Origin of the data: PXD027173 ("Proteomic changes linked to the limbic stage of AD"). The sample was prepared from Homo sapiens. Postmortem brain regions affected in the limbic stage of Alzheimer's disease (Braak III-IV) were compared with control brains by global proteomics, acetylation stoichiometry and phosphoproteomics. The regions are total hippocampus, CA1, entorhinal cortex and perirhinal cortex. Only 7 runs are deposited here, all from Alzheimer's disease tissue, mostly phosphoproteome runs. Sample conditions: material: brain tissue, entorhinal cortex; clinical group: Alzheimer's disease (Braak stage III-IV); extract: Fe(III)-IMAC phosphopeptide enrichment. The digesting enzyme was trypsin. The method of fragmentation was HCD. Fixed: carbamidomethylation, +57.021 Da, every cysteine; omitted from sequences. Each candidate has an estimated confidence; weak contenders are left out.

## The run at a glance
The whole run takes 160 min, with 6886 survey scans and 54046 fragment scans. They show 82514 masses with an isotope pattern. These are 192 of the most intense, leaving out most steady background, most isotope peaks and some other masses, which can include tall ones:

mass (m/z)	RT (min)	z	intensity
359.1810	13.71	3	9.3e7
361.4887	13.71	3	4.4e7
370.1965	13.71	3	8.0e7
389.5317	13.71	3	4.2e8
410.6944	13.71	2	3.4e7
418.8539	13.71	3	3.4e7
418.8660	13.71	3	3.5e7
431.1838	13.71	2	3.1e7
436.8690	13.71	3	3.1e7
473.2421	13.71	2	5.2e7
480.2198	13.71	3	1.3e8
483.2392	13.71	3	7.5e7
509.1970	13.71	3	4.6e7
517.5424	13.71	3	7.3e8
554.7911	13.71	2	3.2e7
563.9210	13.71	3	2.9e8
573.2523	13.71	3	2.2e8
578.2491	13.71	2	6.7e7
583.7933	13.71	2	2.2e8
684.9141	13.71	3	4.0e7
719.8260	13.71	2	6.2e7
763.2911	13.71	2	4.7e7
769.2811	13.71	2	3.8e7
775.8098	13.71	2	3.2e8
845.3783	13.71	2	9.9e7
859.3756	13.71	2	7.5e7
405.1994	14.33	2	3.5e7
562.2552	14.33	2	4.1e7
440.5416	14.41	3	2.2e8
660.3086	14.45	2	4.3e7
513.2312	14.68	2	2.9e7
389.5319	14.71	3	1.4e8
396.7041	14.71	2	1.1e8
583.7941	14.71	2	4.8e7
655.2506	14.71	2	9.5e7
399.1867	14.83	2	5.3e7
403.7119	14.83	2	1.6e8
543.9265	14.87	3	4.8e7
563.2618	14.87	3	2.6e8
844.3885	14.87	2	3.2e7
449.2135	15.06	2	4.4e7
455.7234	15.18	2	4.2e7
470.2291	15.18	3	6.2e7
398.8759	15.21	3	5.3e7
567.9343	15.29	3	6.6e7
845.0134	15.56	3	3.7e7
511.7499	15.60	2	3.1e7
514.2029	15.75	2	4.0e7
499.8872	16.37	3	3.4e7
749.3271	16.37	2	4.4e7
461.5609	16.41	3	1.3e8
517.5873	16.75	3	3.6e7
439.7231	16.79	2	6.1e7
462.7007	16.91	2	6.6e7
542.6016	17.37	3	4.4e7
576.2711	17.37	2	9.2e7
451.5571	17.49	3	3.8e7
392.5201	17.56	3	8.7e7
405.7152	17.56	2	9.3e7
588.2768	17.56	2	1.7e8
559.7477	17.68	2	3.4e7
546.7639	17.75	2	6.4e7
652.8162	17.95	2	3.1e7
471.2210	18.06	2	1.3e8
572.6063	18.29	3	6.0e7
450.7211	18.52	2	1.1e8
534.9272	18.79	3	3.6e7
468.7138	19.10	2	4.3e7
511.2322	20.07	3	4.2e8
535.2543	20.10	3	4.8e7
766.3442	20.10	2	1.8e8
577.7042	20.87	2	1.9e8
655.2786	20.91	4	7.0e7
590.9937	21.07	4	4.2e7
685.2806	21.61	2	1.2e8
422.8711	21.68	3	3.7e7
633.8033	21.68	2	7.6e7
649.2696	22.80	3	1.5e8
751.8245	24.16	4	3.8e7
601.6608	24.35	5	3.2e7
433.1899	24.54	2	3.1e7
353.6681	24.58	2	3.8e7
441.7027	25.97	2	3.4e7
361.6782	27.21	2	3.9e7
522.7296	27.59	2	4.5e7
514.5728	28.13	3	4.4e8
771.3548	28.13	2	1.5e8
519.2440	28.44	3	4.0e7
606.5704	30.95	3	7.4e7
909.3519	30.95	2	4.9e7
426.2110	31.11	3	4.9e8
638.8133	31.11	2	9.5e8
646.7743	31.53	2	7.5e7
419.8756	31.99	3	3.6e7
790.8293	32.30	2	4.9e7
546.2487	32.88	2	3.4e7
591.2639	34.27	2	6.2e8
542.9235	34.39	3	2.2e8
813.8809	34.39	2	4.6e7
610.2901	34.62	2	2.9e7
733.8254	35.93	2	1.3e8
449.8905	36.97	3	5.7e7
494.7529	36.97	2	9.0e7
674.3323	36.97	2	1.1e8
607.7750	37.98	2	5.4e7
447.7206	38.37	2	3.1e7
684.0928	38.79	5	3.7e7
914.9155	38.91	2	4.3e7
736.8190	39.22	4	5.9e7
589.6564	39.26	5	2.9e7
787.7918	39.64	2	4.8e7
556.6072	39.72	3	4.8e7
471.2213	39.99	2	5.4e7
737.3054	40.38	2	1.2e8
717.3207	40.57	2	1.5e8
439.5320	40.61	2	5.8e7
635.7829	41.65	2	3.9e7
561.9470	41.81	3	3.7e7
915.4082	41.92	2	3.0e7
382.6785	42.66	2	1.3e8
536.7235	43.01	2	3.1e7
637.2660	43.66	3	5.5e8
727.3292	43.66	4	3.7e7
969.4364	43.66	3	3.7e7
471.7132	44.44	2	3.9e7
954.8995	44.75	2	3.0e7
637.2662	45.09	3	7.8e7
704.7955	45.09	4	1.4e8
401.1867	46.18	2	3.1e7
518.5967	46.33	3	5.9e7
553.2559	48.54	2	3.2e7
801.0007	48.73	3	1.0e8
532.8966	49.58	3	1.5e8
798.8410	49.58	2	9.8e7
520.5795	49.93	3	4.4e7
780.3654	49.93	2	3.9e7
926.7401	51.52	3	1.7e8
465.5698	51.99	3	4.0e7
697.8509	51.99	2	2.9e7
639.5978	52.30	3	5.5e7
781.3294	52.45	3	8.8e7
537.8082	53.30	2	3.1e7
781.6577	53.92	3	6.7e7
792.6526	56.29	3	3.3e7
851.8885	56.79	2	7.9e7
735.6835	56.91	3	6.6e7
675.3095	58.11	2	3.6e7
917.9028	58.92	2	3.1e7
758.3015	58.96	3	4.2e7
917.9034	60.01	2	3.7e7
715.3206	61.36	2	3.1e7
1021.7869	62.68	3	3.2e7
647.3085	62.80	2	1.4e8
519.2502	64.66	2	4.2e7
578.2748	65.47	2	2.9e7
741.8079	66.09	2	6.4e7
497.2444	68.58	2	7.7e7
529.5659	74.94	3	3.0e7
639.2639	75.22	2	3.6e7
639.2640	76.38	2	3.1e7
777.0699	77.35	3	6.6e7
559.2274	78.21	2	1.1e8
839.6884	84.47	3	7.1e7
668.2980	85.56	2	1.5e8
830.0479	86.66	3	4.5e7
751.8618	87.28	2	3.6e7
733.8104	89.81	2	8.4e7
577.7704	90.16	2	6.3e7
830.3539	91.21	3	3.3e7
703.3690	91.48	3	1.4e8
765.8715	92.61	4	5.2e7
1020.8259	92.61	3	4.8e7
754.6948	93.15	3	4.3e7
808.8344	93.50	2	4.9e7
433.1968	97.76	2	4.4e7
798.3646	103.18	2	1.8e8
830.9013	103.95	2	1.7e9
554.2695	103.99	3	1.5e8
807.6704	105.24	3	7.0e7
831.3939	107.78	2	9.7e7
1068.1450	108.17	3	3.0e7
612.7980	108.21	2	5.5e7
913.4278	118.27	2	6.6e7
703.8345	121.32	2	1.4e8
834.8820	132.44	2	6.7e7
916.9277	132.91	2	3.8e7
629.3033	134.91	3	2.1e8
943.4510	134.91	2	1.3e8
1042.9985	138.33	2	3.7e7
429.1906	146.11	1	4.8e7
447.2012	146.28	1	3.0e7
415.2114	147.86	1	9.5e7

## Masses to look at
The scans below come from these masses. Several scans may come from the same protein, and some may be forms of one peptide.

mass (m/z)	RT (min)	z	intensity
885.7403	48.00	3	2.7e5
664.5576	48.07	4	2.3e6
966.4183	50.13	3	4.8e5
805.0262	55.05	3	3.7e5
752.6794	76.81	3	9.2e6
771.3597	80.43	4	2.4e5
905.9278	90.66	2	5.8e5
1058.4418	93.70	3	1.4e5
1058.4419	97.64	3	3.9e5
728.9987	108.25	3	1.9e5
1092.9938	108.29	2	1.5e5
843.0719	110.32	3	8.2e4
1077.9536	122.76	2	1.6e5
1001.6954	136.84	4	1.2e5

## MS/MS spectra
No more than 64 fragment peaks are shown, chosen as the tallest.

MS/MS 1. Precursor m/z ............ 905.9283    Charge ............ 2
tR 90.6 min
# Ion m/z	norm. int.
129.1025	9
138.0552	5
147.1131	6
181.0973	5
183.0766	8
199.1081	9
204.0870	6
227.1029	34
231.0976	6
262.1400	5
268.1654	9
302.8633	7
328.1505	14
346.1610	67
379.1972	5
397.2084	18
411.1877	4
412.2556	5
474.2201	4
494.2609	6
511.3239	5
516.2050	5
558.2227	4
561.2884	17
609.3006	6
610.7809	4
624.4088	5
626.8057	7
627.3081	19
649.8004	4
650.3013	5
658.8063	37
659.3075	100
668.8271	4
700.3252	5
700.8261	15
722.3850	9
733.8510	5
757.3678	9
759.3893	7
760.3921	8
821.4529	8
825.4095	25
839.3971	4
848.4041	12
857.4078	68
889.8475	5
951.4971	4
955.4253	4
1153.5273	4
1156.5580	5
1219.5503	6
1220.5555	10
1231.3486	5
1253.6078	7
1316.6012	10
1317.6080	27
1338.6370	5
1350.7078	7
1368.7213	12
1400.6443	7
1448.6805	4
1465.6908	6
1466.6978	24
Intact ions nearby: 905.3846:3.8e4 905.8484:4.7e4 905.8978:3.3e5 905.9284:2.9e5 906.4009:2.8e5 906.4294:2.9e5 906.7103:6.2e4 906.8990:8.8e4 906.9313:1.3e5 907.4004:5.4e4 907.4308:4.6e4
Peptide: KTS[Phospho]LVIVESADNQPET - low / KT[Phospho]SLVIVESADNQPET - very low
The doubt is over which residue is modified.
Source protein: Ankyrin-2 (ANK2, Q01484)
Annotation for the leading candidate:
231.0976: y2-H2O
328.1505: y3-H2O
346.1610: y3
412.2556: b4-H3PO4
474.2201: y4
511.3239: b5-H3PO4
609.3006: b5
624.4088: b6-H3PO4
722.3850: b6
821.4529: b7
1465.6908: b13

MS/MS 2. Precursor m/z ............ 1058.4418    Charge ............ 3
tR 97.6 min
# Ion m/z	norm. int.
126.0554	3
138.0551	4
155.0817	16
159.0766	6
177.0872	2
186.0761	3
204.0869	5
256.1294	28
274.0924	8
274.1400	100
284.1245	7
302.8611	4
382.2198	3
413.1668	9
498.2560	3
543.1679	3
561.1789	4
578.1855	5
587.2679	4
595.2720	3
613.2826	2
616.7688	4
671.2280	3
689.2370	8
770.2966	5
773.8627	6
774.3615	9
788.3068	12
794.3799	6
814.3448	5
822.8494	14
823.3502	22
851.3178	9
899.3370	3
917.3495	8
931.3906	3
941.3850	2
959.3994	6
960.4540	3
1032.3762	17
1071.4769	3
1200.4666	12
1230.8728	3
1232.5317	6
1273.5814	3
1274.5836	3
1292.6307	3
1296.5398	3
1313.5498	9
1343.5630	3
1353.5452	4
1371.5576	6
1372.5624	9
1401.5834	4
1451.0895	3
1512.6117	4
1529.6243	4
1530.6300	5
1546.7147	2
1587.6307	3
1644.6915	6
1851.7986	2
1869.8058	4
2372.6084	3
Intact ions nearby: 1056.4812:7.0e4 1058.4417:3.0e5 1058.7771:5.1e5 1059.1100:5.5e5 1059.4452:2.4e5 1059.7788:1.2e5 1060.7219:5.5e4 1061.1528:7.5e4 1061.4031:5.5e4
Peptide: DGGSEDQVEDPALSEPGEEPQRPS[Phospho]PSEPGT - fairly high
Source protein: Protein phosphatase 1 regulatory subunit 1B (PPP1R1B, Q9UD71)
Annotation:
155.0817: int(PG)
159.0766: y2-H2O
177.0872: y2
256.1294: y3-H2O
274.1400: y3
284.1245: int(DPA)
382.2198: int(PQR)
413.1668: int(EDPA)
498.2560: int(PALSE)
543.1679: b6-H2O
561.1789: b6
578.1855: int(PS[Phospho]PSE)
587.2679: y6
616.7688: y11++
671.2280: b7-H2O
689.2370: b7
770.2966: b8-H2O
773.8627: y15-H3PO4++
774.3615: y15-H3PO4++ isotope
788.3068: b8
822.8494: y15++
823.3502: y15++ isotope
851.3178: y8
899.3370: b9-H2O
917.3495: b9
1032.3762: b10
1071.4769: y20++
1200.4666: b12
1232.5317: y11
1313.5498: b13
1343.5630: y12-H2O
1512.6117: b15-NH3
1529.6243: b15
1530.6300: b15 isotope
1546.7147: y15-H3PO4
1644.6915: y15

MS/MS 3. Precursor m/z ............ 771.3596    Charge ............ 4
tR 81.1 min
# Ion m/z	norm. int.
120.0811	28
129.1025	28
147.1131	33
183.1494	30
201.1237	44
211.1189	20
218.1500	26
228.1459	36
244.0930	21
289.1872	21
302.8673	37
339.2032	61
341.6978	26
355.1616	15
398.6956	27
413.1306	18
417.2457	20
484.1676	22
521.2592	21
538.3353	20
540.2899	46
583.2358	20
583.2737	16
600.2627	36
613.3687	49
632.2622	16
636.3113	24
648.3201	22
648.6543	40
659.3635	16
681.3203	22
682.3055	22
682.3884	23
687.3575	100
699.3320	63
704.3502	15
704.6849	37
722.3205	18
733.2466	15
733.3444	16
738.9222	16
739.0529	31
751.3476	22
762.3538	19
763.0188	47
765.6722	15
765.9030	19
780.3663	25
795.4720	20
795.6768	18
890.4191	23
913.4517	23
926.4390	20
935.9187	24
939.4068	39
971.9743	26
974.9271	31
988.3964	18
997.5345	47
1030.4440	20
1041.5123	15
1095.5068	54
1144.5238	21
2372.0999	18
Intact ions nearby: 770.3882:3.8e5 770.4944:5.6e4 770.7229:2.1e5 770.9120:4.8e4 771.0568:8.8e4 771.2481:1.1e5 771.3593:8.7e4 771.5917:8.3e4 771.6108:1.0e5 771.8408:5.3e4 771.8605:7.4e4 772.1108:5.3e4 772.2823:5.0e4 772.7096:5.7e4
Peptide: ARPSQFPEQSSSAQQN[Deamidated]GSVSDIS[Phospho]PVQAAK - medium / ARPSQFPEQSSSAQQNGSVSDIS[Phospho]PVQAAK via the M+1 peak - very low
Deamidation and a 13C precursor both add about 1 Da.
Source protein: Isoform 4 of Kinesin-like protein KIF2A (KIF2A, O00139-4) (or a close relative)
Annotation for the leading candidate:
120.0811: imm. F
129.1025: y1-H2O
147.1131: y1
201.1237: y2-NH3
211.1189: b2-NH3
218.1500: y2
228.1459: b2
244.0930: int(QN[Deamidated])
289.1872: y3
341.6978: y7-H3PO4++
355.1616: int(PEQ)
417.2457: y4
521.2592: b9++
540.2899: b5
613.3687: y6
659.3635: a6
682.3884: y7-H3PO4
687.3575: b6
762.3538: y7-H2O
780.3663: y7
795.4720: y8-H3PO4
913.4517: b8
935.9187: b18-H2O++
997.5345: y10-H3PO4
1041.5123: b9
1095.5068: y10

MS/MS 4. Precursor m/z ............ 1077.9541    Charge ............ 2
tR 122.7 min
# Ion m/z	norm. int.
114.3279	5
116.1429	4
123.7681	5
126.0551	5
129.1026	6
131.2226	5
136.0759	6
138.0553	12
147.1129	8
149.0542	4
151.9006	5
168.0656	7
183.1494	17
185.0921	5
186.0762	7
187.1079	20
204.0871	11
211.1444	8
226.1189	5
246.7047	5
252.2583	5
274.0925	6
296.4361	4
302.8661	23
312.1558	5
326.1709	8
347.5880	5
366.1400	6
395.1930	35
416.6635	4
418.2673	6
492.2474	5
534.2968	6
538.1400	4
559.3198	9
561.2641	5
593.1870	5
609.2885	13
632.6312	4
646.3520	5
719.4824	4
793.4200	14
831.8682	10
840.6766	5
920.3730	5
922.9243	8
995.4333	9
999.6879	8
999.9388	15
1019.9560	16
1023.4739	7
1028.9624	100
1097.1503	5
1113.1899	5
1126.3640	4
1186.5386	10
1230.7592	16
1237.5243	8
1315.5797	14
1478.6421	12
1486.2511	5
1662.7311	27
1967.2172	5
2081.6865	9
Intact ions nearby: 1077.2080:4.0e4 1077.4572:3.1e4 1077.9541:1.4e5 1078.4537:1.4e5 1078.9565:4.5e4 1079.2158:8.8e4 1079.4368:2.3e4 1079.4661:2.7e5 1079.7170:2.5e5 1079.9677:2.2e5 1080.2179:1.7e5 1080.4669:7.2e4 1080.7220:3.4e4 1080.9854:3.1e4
Peptide: PDLS[Phospho]PSYEYDDFSPSVTR - high
Source protein: Isoform 4 of Kinesin-like protein KIF2A (KIF2A, O00139-4)
Annotation:
136.0759: imm. Y
185.0921: a2
187.1079: int(SV)
326.1709: b3
395.1930: b4-H3PO4
492.2474: b5-H3PO4
559.3198: y5
646.3520: y6
793.4200: y7
831.8682: y14++
922.9243: y16-H3PO4++
1023.4739: y9
1028.9624: prec-H3PO4++
1186.5386: y10
1315.5797: y11
1478.6421: y12
1662.7311: y14

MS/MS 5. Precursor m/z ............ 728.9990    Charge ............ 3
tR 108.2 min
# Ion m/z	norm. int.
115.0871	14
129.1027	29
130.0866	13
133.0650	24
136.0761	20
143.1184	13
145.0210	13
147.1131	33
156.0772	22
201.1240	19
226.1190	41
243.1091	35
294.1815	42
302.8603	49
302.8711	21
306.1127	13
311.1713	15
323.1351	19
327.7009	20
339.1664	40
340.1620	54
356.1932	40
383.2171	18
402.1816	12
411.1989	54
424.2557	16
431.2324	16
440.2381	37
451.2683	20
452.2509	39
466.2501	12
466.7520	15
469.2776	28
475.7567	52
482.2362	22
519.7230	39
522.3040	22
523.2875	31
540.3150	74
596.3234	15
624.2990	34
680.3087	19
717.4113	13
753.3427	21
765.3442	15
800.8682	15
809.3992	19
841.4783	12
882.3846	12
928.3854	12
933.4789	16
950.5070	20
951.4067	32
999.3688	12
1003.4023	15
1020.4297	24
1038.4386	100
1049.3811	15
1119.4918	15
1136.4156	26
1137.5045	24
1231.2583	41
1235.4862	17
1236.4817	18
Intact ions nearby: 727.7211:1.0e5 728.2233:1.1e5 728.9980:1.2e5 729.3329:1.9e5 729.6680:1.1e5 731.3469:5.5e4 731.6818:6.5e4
Peptide: QNLLAPQNAVSS[Phospho]EETNDFK - high
Source protein: Osteopontin (SPP1, P10451)
Annotation:
129.1027: y1-H2O
130.0866: y1-NH3
147.1131: y1
226.1190: int(PQ)
243.1091: b2
294.1815: y2
339.1664: b3-NH3
340.1620: int(PQN)
356.1932: b3
411.1989: int(APQN)
451.2683: b4-H2O
452.2509: b4-NH3
469.2776: b4
519.7230: y9-H3PO4++
522.3040: b5-H2O
523.2875: b5-NH3
540.3150: b5
624.2990: y5
753.3427: y6
882.3846: y7
933.4789: b9-NH3
950.5070: b9
951.4067: y8-H3PO4
1038.4386: y9-H3PO4
1049.3811: y8
1136.4156: y9
1137.5045: y10-H3PO4
1235.4862: y10
1236.4817: y10 isotope

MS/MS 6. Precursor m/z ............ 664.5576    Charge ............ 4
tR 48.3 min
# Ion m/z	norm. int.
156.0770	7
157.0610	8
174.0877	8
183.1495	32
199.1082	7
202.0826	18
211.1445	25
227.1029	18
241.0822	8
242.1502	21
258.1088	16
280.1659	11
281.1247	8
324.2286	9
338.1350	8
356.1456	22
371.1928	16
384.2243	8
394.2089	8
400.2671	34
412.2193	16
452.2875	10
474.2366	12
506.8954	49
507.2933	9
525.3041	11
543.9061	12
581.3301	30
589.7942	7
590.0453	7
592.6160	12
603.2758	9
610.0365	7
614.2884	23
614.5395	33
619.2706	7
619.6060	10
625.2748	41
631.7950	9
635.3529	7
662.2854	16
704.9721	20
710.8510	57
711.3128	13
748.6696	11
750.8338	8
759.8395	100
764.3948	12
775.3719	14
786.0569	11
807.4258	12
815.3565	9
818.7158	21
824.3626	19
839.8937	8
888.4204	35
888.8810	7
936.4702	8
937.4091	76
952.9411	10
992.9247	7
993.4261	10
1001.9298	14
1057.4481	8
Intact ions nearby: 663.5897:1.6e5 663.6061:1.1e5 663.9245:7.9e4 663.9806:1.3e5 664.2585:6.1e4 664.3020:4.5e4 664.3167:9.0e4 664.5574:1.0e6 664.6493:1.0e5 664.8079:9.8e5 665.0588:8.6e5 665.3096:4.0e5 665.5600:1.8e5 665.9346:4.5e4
Peptide: GGSPIIQEPEEPSEHREESS[Phospho]PRK - fairly high / GGSPIIQEPEEPSEHREES[Phospho]SPRK - very low
The doubt is over which residue is modified.
Source protein: Ankyrin-2 (ANK2, Q01484)
Annotation for the leading candidate:
174.0877: a3
183.1495: int(PI-CO)
199.1082: int(EP-CO)
202.0826: b3
211.1445: int(PI)
227.1029: int(EP)
242.1502: int(IQ)
258.1088: int(QE)
281.1247: b4-H2O
324.2286: int(PII)
338.1350: int(EPE-H2O)
356.1456: int(EPE)
371.1928: int(IQE)
384.2243: a5
394.2089: b5-H2O
400.2671: y3
412.2193: b5
452.2875: int(PIIQ)
506.8954: y12+++
507.2933: b6-H2O
525.3041: b6
581.3301: int(PIIQE)
603.2758: y9++
614.2884: y20++++
614.5395: y20++++ isotope
625.2748: y15+++
635.3529: b7-H2O
710.8510: y12-H3PO4++
711.3128: y11++
748.6696: y18+++
750.8338: y12-H2O++
759.8395: y12++
764.3948: b8-H2O
775.3719: y13-H3PO4++
815.3565: y13-H2O++
818.7158: y20+++
824.3626: y13++
839.8937: y14-H3PO4++
888.4204: y15-H3PO4++
888.8810: y14++
937.4091: y15++
952.9411: y16-H3PO4++
992.9247: y16-H2O++
993.4261: y16-NH3++
1001.9298: y16++
1057.4481: y17-NH3++

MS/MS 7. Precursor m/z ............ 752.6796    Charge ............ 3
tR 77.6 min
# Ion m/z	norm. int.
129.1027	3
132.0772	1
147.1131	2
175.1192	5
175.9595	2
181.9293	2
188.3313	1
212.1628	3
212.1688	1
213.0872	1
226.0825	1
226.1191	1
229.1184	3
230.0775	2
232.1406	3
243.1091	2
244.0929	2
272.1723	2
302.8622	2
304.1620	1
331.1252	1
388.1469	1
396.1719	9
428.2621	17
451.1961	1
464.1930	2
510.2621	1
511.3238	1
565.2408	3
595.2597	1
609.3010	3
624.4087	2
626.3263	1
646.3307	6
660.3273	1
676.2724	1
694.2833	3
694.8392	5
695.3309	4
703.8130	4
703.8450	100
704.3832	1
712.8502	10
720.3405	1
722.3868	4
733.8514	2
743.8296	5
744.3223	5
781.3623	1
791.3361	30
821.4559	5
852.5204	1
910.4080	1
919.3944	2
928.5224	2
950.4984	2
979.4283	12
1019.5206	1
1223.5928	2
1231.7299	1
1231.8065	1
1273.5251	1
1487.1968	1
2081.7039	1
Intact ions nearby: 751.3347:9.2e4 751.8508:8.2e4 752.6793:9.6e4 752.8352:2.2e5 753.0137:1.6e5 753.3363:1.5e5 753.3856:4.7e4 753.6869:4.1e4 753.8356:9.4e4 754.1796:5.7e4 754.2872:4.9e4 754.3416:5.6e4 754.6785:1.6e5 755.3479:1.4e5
Peptide: KTS[Phospho]LVIVESADNQPETCER - low / KT[Phospho]SLVIVESADNQPETCER - very low
The doubt is over which residue is modified.
Source protein: Ankyrin-2 (ANK2, Q01484)
Annotation for the leading candidate:
175.1192: y1
304.1620: y2
388.1469: int(SADN)
396.1719: y6++
451.1961: y7-H2O++
464.1930: y3
510.2621: b9-H2O++
511.3238: b5-H3PO4
565.2408: y4
609.3010: b5
624.4087: b6-H3PO4
676.2724: y5-H2O
694.2833: y5
722.3868: b6
791.3361: y6
821.4559: b7
852.5204: b8-H3PO4
919.3944: y7
950.4984: b8
1019.5206: b9-H2O
1223.5928: b11

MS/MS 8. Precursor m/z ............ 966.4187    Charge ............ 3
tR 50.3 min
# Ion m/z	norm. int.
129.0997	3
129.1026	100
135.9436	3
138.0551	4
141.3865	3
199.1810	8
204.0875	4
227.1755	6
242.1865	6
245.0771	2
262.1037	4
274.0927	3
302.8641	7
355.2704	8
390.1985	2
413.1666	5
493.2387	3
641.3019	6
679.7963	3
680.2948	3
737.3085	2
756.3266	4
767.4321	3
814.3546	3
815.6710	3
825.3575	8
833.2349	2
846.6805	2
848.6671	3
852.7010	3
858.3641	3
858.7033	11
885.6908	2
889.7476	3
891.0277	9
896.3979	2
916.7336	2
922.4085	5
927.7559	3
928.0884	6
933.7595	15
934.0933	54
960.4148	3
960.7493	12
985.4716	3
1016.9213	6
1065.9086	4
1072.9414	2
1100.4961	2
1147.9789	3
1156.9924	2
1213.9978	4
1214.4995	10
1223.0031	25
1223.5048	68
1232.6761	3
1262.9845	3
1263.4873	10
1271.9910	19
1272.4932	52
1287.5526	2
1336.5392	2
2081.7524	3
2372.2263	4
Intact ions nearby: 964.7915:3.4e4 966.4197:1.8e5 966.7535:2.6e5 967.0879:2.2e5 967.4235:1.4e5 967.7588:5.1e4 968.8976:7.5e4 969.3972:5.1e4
Peptide: LLKPGEEPS[Phospho]EYTDEEDTKDHNKQD - low / LLKPGEEPSEYT[Phospho]DEEDTKDHNKQD - very low
The doubt is over which residue is modified.
Source protein: Membrane-associated progesterone receptor component 2 (PGRMC2, O15173)
Annotation for the leading candidate:
199.1810: a2
227.1755: b2
245.0771: y2-NH3
262.1037: y2
355.2704: b3
390.1985: y3
413.1666: int(PGEE)
493.2387: y8++
641.3019: y5
679.7963: y11++
680.2948: y11++ isotope
737.3085: y12++
756.3266: y6
767.4321: b7
891.0277: y22+++
933.7595: prec-H3PO4+++
960.4148: prec-H2O+++
960.7493: prec-NH3+++
985.4716: y8
1016.9213: y17-H3PO4++
1065.9086: y17++
1100.4961: y9
1223.0031: y21-H3PO4++
1223.5048: y21-H3PO4++ isotope
1262.9845: y21-H2O++
1263.4873: y21-NH3++
1271.9910: y21++
1272.4932: y21++ isotope

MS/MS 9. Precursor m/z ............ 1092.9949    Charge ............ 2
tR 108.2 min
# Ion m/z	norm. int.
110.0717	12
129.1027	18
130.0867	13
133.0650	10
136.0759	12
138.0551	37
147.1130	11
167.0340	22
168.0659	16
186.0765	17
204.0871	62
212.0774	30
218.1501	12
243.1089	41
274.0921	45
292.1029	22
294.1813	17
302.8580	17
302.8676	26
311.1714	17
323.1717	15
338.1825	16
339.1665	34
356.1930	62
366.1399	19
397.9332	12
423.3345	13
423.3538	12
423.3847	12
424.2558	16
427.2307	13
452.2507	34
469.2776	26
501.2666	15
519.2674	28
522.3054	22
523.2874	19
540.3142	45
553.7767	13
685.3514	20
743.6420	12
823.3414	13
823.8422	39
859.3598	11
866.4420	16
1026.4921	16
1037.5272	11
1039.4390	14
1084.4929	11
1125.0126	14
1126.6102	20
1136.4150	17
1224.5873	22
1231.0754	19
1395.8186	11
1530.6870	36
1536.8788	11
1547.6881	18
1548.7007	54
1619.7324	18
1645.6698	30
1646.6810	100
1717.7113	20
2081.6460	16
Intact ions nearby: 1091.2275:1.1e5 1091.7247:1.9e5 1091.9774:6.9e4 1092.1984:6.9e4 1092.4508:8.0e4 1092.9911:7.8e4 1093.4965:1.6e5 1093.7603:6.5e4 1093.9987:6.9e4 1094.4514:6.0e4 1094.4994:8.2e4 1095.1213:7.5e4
Peptide: QNLLAPQNAVSSEET[Phospho]NDFK - low / QNLLAPQNAVS[Phospho]SEETNDFK - very low / QNLLAPQNAVSS[Phospho]EETNDFK - very low
The doubt is over which residue is modified.
Source protein: Osteopontin (SPP1, P10451)
Annotation for the leading candidate:
129.1027: y1-H2O
130.0867: y1-NH3
147.1130: y1
243.1089: b2
294.1813: y2
338.1825: b3-H2O
339.1665: b3-NH3
356.1930: b3
452.2507: b4-NH3
469.2776: b4
522.3054: b5-H2O
523.2874: b5-NH3
540.3142: b5
823.3414: y14++
1136.4150: y9
1547.6881: y14-H3PO4
1645.6698: y14

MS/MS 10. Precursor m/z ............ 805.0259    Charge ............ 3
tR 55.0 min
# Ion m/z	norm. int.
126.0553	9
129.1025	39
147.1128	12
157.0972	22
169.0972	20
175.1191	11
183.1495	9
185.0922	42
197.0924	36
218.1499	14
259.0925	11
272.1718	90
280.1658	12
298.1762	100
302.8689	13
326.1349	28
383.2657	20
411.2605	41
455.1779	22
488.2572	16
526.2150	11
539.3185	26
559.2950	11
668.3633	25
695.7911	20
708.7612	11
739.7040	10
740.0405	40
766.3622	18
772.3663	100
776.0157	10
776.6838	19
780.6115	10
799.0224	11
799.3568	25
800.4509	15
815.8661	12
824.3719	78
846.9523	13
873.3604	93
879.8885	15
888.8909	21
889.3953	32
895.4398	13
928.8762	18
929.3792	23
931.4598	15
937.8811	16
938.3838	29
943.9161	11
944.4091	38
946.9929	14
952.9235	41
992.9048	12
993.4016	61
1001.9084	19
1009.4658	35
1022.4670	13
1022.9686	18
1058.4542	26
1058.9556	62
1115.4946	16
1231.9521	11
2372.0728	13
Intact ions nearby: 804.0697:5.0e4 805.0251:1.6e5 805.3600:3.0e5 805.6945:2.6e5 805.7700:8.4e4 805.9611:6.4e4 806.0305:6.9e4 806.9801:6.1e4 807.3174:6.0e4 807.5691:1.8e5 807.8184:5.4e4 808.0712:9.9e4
Peptide: SPIIQEPEEPSEHREESS[Phospho]PR - medium / SPIIQEPEEPS[Phospho]EHREESSPR - very low / SPIIQEPEEPSEHREES[Phospho]SPR - very low
The doubt is over which residue is modified.
Source protein: Ankyrin-2 (ANK2, Q01484)
Annotation for the leading candidate:
157.0972: a2
175.1191: y1
185.0922: b2
259.0925: int(EE)
272.1718: y2
280.1658: b3-H2O
298.1762: b3
383.2657: a4
411.2605: b4
539.3185: b5
668.3633: b6
695.7911: y11++
772.3663: prec-H3PO4+++
776.0157: y19+++
799.0224: prec-H2O+++
799.3568: prec-NH3+++
824.3719: y14-H3PO4++
873.3604: y14++
888.8909: y15-H3PO4++
889.3953: y15-H3PO4++ isotope
928.8762: y15-H2O++
929.3792: y15-H2O++ isotope
937.8811: y15++
938.3838: y15++ isotope
952.9235: y16-H3PO4++
992.9048: y16-H2O++
993.4016: y16-NH3++
1001.9084: y16++
1009.4658: y17-H3PO4++
1022.4670: b18-H3PO4++
1022.9686: b18-H3PO4++ isotope
1058.4542: y17++
1058.9556: y17++ isotope

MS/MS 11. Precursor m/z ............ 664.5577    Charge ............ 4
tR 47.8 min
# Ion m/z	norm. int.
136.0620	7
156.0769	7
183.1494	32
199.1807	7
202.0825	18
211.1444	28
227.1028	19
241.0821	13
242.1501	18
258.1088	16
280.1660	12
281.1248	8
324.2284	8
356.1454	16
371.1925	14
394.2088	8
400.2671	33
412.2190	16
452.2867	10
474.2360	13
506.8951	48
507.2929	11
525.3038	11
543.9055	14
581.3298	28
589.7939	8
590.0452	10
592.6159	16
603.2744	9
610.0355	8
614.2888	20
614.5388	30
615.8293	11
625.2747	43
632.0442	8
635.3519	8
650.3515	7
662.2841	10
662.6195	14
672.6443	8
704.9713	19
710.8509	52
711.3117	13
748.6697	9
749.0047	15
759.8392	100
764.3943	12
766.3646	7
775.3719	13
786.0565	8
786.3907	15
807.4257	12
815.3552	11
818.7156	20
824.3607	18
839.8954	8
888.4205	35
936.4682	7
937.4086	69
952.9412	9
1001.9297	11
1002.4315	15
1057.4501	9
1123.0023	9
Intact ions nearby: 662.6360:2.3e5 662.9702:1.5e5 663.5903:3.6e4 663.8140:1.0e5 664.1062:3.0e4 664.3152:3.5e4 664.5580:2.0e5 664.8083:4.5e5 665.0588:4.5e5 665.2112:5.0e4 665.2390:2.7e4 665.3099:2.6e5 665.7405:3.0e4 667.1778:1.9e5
Same precursor as scan 6. Recurring here: scan 6's y12+++, y13++, y15++, y15+++, y16++, y18+++, y20+++ and y20++++.
Peptide: GGSPIIQEPEEPSEHREESS[Phospho]PRK - fairly high / GGSPIIQEPEEPSEHREES[Phospho]SPRK - very low
The doubt is over which residue is modified.
Source protein: Ankyrin-2 (ANK2, Q01484)
Annotation for the leading candidate:
183.1494: int(PI-CO)
202.0825: b3
211.1444: int(PI)
227.1028: int(EP)
242.1501: int(IQ)
258.1088: int(QE)
281.1248: b4-H2O
324.2284: int(PII)
356.1454: int(EPE)
371.1925: int(IQE)
394.2088: b5-H2O
400.2671: y3
412.2190: b5
452.2867: int(PIIQ)
506.8951: y12+++
507.2929: b6-H2O
525.3038: b6
581.3298: int(PIIQE)
603.2744: y9++
614.2888: y20++++
614.5388: y20++++ isotope
625.2747: y15+++
635.3519: b7-H2O
710.8509: y12-H3PO4++
711.3117: y11++
748.6697: y18+++
749.0047: y18+++ isotope
759.8392: y12++
764.3943: b8-H2O
775.3719: y13-H3PO4++
815.3552: y13-H2O++
818.7156: y20+++
824.3607: y13++
839.8954: y14-H3PO4++
888.4205: y15-H3PO4++
937.4086: y15++
952.9412: y16-H3PO4++
1001.9297: y16++
1002.4315: y16++ isotope
1057.4501: y17-NH3++

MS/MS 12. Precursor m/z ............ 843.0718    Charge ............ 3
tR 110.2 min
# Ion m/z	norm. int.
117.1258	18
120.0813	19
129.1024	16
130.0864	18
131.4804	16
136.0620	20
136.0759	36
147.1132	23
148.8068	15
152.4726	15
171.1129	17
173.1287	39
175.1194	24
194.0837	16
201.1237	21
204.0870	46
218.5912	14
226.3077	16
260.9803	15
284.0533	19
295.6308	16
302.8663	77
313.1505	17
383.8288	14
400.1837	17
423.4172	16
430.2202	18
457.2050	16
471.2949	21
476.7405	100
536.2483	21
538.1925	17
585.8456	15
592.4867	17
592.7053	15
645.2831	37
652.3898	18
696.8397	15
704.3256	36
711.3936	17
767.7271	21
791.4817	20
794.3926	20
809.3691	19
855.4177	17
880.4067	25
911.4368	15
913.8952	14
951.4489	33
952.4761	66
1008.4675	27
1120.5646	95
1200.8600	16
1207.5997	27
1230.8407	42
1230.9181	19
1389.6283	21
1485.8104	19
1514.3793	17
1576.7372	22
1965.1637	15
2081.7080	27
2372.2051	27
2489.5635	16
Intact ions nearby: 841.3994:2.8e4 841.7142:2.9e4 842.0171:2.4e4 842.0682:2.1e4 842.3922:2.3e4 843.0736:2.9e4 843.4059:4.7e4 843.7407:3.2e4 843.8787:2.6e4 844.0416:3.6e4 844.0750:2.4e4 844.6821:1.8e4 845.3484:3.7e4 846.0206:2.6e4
Peptide: RGS[Phospho]FPLAAAGPSQSPAPPLPEEDR - fairly high
Source protein: Polyisoprenoid diphosphate/phosphate phosphohydrolase PLPP6 (PLPP6, Q8IY26)
Annotation:
120.0813: imm. F
175.1194: y1
313.1505: int(PSQ)
400.1837: int(PSQS)
430.2202: b4-H3PO4
476.7405: y8++
645.2831: y5
704.3256: b14++
711.3936: b7-H3PO4
809.3691: b7
855.4177: y7
880.4067: b8
951.4489: b9
952.4761: y8
1008.4675: b10
1120.5646: y10
1207.5997: y11
1389.6283: b14-H2O

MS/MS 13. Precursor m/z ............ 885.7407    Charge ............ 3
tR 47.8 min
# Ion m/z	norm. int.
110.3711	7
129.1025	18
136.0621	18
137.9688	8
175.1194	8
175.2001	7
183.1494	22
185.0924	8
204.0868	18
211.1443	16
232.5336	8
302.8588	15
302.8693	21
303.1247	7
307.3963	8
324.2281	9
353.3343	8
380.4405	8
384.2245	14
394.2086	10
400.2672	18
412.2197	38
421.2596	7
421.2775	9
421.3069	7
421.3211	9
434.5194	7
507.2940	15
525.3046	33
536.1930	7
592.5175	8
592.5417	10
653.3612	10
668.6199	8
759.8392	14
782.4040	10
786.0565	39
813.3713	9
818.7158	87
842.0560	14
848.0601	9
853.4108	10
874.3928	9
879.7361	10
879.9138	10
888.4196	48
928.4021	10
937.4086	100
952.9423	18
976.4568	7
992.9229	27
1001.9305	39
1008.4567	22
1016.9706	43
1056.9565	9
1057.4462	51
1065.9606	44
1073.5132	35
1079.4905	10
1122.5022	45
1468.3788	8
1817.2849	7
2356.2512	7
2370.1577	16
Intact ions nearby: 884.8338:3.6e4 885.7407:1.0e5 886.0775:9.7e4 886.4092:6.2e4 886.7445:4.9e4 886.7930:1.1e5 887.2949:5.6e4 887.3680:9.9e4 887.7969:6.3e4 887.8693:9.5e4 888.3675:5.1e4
Same neutral mass as scan 6, at another charge and at about the same time. The peaks in common include that scan's b5, b6, y3, y12++, y15++, y16++ and y20+++.
Peptide: GGSPIIQEPEEPSEHREESS[Phospho]PRK - medium / GGSPIIQEPEEPS[Phospho]EHREESSPRK - very low / GGSPIIQEPEEPSEHREES[Phospho]SPRK - very low
The doubt is over which residue is modified.
Source protein: Ankyrin-2 (ANK2, Q01484)
Annotation for the leading candidate:
129.1025: y1-H2O
183.1494: int(PI-CO)
185.0924: int(SP)
211.1443: int(PI)
324.2281: int(PII)
384.2245: a5
394.2086: b5-H2O
400.2672: y3
412.2197: b5
507.2940: b6-H2O
525.3046: b6
653.3612: b7
759.8392: y12++
782.4040: b8
818.7158: y20+++
879.7361: prec-H2O+++
888.4196: y15-H3PO4++
928.4021: y15-H2O++
937.4086: y15++
952.9423: y16-H3PO4++
992.9229: y16-H2O++
1001.9305: y16++
1016.9706: y17-H3PO4++
1056.9565: y17-H2O++
1057.4462: y17-NH3++
1065.9606: y17++
1073.5132: y18-H3PO4++
1079.4905: b20-H3PO4++
1122.5022: y18++

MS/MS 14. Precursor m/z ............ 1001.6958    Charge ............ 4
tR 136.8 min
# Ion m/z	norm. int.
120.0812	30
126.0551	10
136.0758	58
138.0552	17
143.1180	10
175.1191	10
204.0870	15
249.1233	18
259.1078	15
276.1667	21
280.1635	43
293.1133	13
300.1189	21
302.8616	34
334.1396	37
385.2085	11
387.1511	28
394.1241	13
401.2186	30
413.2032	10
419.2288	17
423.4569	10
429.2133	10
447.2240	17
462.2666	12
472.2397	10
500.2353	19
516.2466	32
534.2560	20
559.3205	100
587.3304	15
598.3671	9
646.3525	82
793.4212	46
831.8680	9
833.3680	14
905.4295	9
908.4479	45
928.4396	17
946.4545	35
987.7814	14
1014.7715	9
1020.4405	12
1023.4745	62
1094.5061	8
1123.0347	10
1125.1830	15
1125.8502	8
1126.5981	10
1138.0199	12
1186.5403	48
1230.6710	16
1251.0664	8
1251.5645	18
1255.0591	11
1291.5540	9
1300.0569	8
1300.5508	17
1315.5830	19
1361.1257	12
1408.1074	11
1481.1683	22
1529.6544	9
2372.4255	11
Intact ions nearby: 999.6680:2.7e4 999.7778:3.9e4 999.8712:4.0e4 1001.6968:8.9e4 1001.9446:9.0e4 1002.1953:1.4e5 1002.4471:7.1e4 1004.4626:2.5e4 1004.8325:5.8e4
Against scan 4, this peptide measures about 1848.86 Da heavier. The peaks in common include that scan's y5, y6, y7, y9, y10, y11 and y14++.
Peptide: EFGISPSDIPFSQGSGSRPDLS[Phospho]PSYEYDDFSPSVTR - low / EFGISPSDIPFSQGS[Phospho]GSRPDLSPSYEYDDFSPSVTR - very low / EFGISPSDIPFSQGSGS[Phospho]RPDLSPSYEYDDFSPSVTR - very low
The doubt is over which residue is modified.
Source protein: Isoform 4 of Kinesin-like protein KIF2A (KIF2A, O00139-4)
Annotation for the leading candidate:
120.0812: imm. F
136.0758: imm. Y
175.1191: y1
249.1233: a2
259.1078: b2-H2O
276.1667: y2
280.1635: y5++
293.1133: int(YE)
300.1189: int(PSD)
334.1396: b3
385.2085: int(ISPS)
387.1511: int(SPSD)
394.1241: int(YDD)
413.2032: int(PSDI)
419.2288: a4
429.2133: b4-H2O
447.2240: b4
462.2666: y4
516.2466: b5-H2O
534.2560: b5
559.3205: y5
646.3525: y6
793.4212: y7
831.8680: y14++
833.3680: b8
908.4479: y8
928.4396: b9-H2O
946.4545: b9
1023.4745: y9
1186.5403: y10
1251.0664: y23-H3PO4++
1251.5645: y23-H3PO4++ isotope
1255.0591: b24-NH3++
1300.0569: y23++
1300.5508: y23++ isotope
1315.5830: y11
1529.6544: y27++

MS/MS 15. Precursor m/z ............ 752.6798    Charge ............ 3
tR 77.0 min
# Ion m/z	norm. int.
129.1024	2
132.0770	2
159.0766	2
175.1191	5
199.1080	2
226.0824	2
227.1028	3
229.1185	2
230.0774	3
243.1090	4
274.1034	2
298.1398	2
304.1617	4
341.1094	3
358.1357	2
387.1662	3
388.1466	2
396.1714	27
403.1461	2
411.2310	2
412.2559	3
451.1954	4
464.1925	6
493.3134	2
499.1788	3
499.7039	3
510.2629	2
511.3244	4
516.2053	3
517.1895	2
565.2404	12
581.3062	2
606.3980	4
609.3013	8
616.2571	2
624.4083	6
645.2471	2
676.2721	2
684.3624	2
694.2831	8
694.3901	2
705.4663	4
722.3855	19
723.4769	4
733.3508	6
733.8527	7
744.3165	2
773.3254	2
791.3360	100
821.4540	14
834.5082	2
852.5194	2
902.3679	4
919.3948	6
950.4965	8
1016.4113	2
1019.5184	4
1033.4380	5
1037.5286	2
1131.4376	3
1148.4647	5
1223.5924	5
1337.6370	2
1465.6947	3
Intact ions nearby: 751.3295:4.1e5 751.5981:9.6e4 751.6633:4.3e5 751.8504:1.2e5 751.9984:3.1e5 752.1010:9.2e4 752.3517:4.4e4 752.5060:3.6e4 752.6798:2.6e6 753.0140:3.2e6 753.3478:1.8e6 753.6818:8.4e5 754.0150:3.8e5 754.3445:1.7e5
Peptide: KTS[Phospho]LVIVESADNQPETCER - low / KT[Phospho]SLVIVESADNQPETCER - very low
The doubt is over which residue is modified.
Source protein: Ankyrin-2 (ANK2, Q01484)
Annotation for the leading candidate:
159.0766: int(SA)
175.1191: y1
199.1080: int(PE-CO)
227.1028: int(PE)
229.1185: int(VE)
230.0774: int(DN)
243.1090: int(NQ)
274.1034: int(SAD)
304.1617: y2
358.1357: int(DNQ)
387.1662: y6-H2O++
388.1466: int(SADN)
396.1714: y6++
403.1461: int(ESAD)
411.2310: b7++
412.2559: b4-H3PO4
451.1954: y7-H2O++
464.1925: y3
510.2629: b9-H2O++
511.3244: b5-H3PO4
565.2404: y4
581.3062: a5
609.3013: b5
624.4083: b6-H3PO4
676.2721: y5-H2O
684.3624: b13-H3PO4++
694.2831: y5
694.3901: a6
722.3855: b6
723.4769: b7-H3PO4
733.3508: b13++
733.8527: b13++ isotope
773.3254: y6-H2O
791.3360: y6
821.4540: b7
852.5194: b8-H3PO4
902.3679: y7-NH3
919.3948: y7
950.4965: b8
1016.4113: y8-NH3
1019.5184: b9-H2O
1033.4380: y8
1037.5286: b9
1131.4376: y9-NH3
1148.4647: y9
1223.5924: b11
1337.6370: b12
1465.6947: b13

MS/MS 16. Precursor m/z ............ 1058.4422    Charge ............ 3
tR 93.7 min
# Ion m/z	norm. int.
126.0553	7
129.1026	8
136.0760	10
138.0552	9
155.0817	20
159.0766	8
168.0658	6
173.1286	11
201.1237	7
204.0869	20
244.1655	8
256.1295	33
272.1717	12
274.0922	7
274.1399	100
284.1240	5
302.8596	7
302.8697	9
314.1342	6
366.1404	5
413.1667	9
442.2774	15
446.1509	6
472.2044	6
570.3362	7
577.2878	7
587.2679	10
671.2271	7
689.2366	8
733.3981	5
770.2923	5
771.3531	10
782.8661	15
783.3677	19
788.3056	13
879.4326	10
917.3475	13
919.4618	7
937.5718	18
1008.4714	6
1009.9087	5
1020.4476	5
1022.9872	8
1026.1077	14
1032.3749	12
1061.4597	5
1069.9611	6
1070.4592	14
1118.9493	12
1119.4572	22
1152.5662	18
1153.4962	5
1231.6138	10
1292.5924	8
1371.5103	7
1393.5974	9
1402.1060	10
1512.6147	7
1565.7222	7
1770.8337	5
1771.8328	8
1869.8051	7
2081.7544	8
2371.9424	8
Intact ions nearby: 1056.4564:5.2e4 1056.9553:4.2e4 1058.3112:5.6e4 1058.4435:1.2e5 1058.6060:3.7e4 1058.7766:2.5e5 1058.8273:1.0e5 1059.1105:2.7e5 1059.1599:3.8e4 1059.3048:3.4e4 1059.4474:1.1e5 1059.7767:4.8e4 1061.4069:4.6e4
Same precursor as scan 2, but 4 min earlier. A modification may sit on another residue here, which would move the fragments between the two sites. Shared peaks include scan 2's b7, b8, b9, b10, y3 and y6.
Peptide: DGGSEDQVEDPALS[Phospho]EPGEEPQRPSPSEPGT - fairly high
Source protein: Protein phosphatase 1 regulatory subunit 1B (PPP1R1B, Q9UD71)
Annotation:
159.0766: y2-H2O
256.1295: y3-H2O
274.1399: y3
284.1240: int(DPA)
314.1342: int(PSE)
413.1667: int(EDPA)
446.1509: b5
472.2044: y5-H2O
587.2679: y6
671.2271: b7-H2O
689.2366: b7
770.2923: b8-H2O
771.3531: y8
782.8661: y15++
783.3677: y15++ isotope
788.3056: b8
917.3475: b9
1032.3749: b10
1152.5662: y11

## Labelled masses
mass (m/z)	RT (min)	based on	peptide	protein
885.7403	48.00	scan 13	GGSPIIQEPEEPSEHREESS[Phospho]PRK (site uncertain)	ANK2
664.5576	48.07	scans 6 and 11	GGSPIIQEPEEPSEHREESS[Phospho]PRK (site uncertain)	ANK2
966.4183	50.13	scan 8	LLKPGEEPS[Phospho]EYTDEEDTKDHNKQD (site uncertain)	PGRMC2
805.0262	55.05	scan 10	SPIIQEPEEPSEHREESS[Phospho]PR (site uncertain)	ANK2
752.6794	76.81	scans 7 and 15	KTS[Phospho]LVIVESADNQPETCER (site uncertain)	ANK2
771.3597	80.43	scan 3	ARPSQFPEQSSSAQQN[Deamidated]GSVSDIS[Phospho]PVQAAK (uncertain)	KIF2A (or a close relative)
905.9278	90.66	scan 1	KTS[Phospho]LVIVESADNQPET (site uncertain)	ANK2
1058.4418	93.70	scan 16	DGGSEDQVEDPALS[Phospho]EPGEEPQRPSPSEPGT	PPP1R1B
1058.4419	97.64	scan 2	DGGSEDQVEDPALSEPGEEPQRPS[Phospho]PSEPGT	PPP1R1B
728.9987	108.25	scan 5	QNLLAPQNAVSS[Phospho]EETNDFK	SPP1
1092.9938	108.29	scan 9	QNLLAPQNAVSSEET[Phospho]NDFK (site uncertain)	SPP1
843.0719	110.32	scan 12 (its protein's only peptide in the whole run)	RGS[Phospho]FPLAAAGPSQSPAPPLPEEDR	PLPP6 (rests on one peptide)
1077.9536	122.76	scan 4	PDLS[Phospho]PSYEYDDFSPSVTR	KIF2A
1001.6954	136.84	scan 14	EFGISPSDIPFSQGSGSRPDLS[Phospho]PSYEYDDFSPSVTR (site uncertain)	KIF2A

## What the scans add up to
- Scans 1, 6, 7, 10, 11, 13 and 15: 4 peptides of Ankyrin-2 (ANK2, Q01484). These scans cover residues 3821-3861 of its 3957 residues.
- Scans 3, 4 and 14: 3 peptides of Isoform 4 of Kinesin-like protein KIF2A (KIF2A, O00139-4). These scans cover residues 118-146 and 552-587 of its 744 residues. 1 of the peptides could also come from a close relative.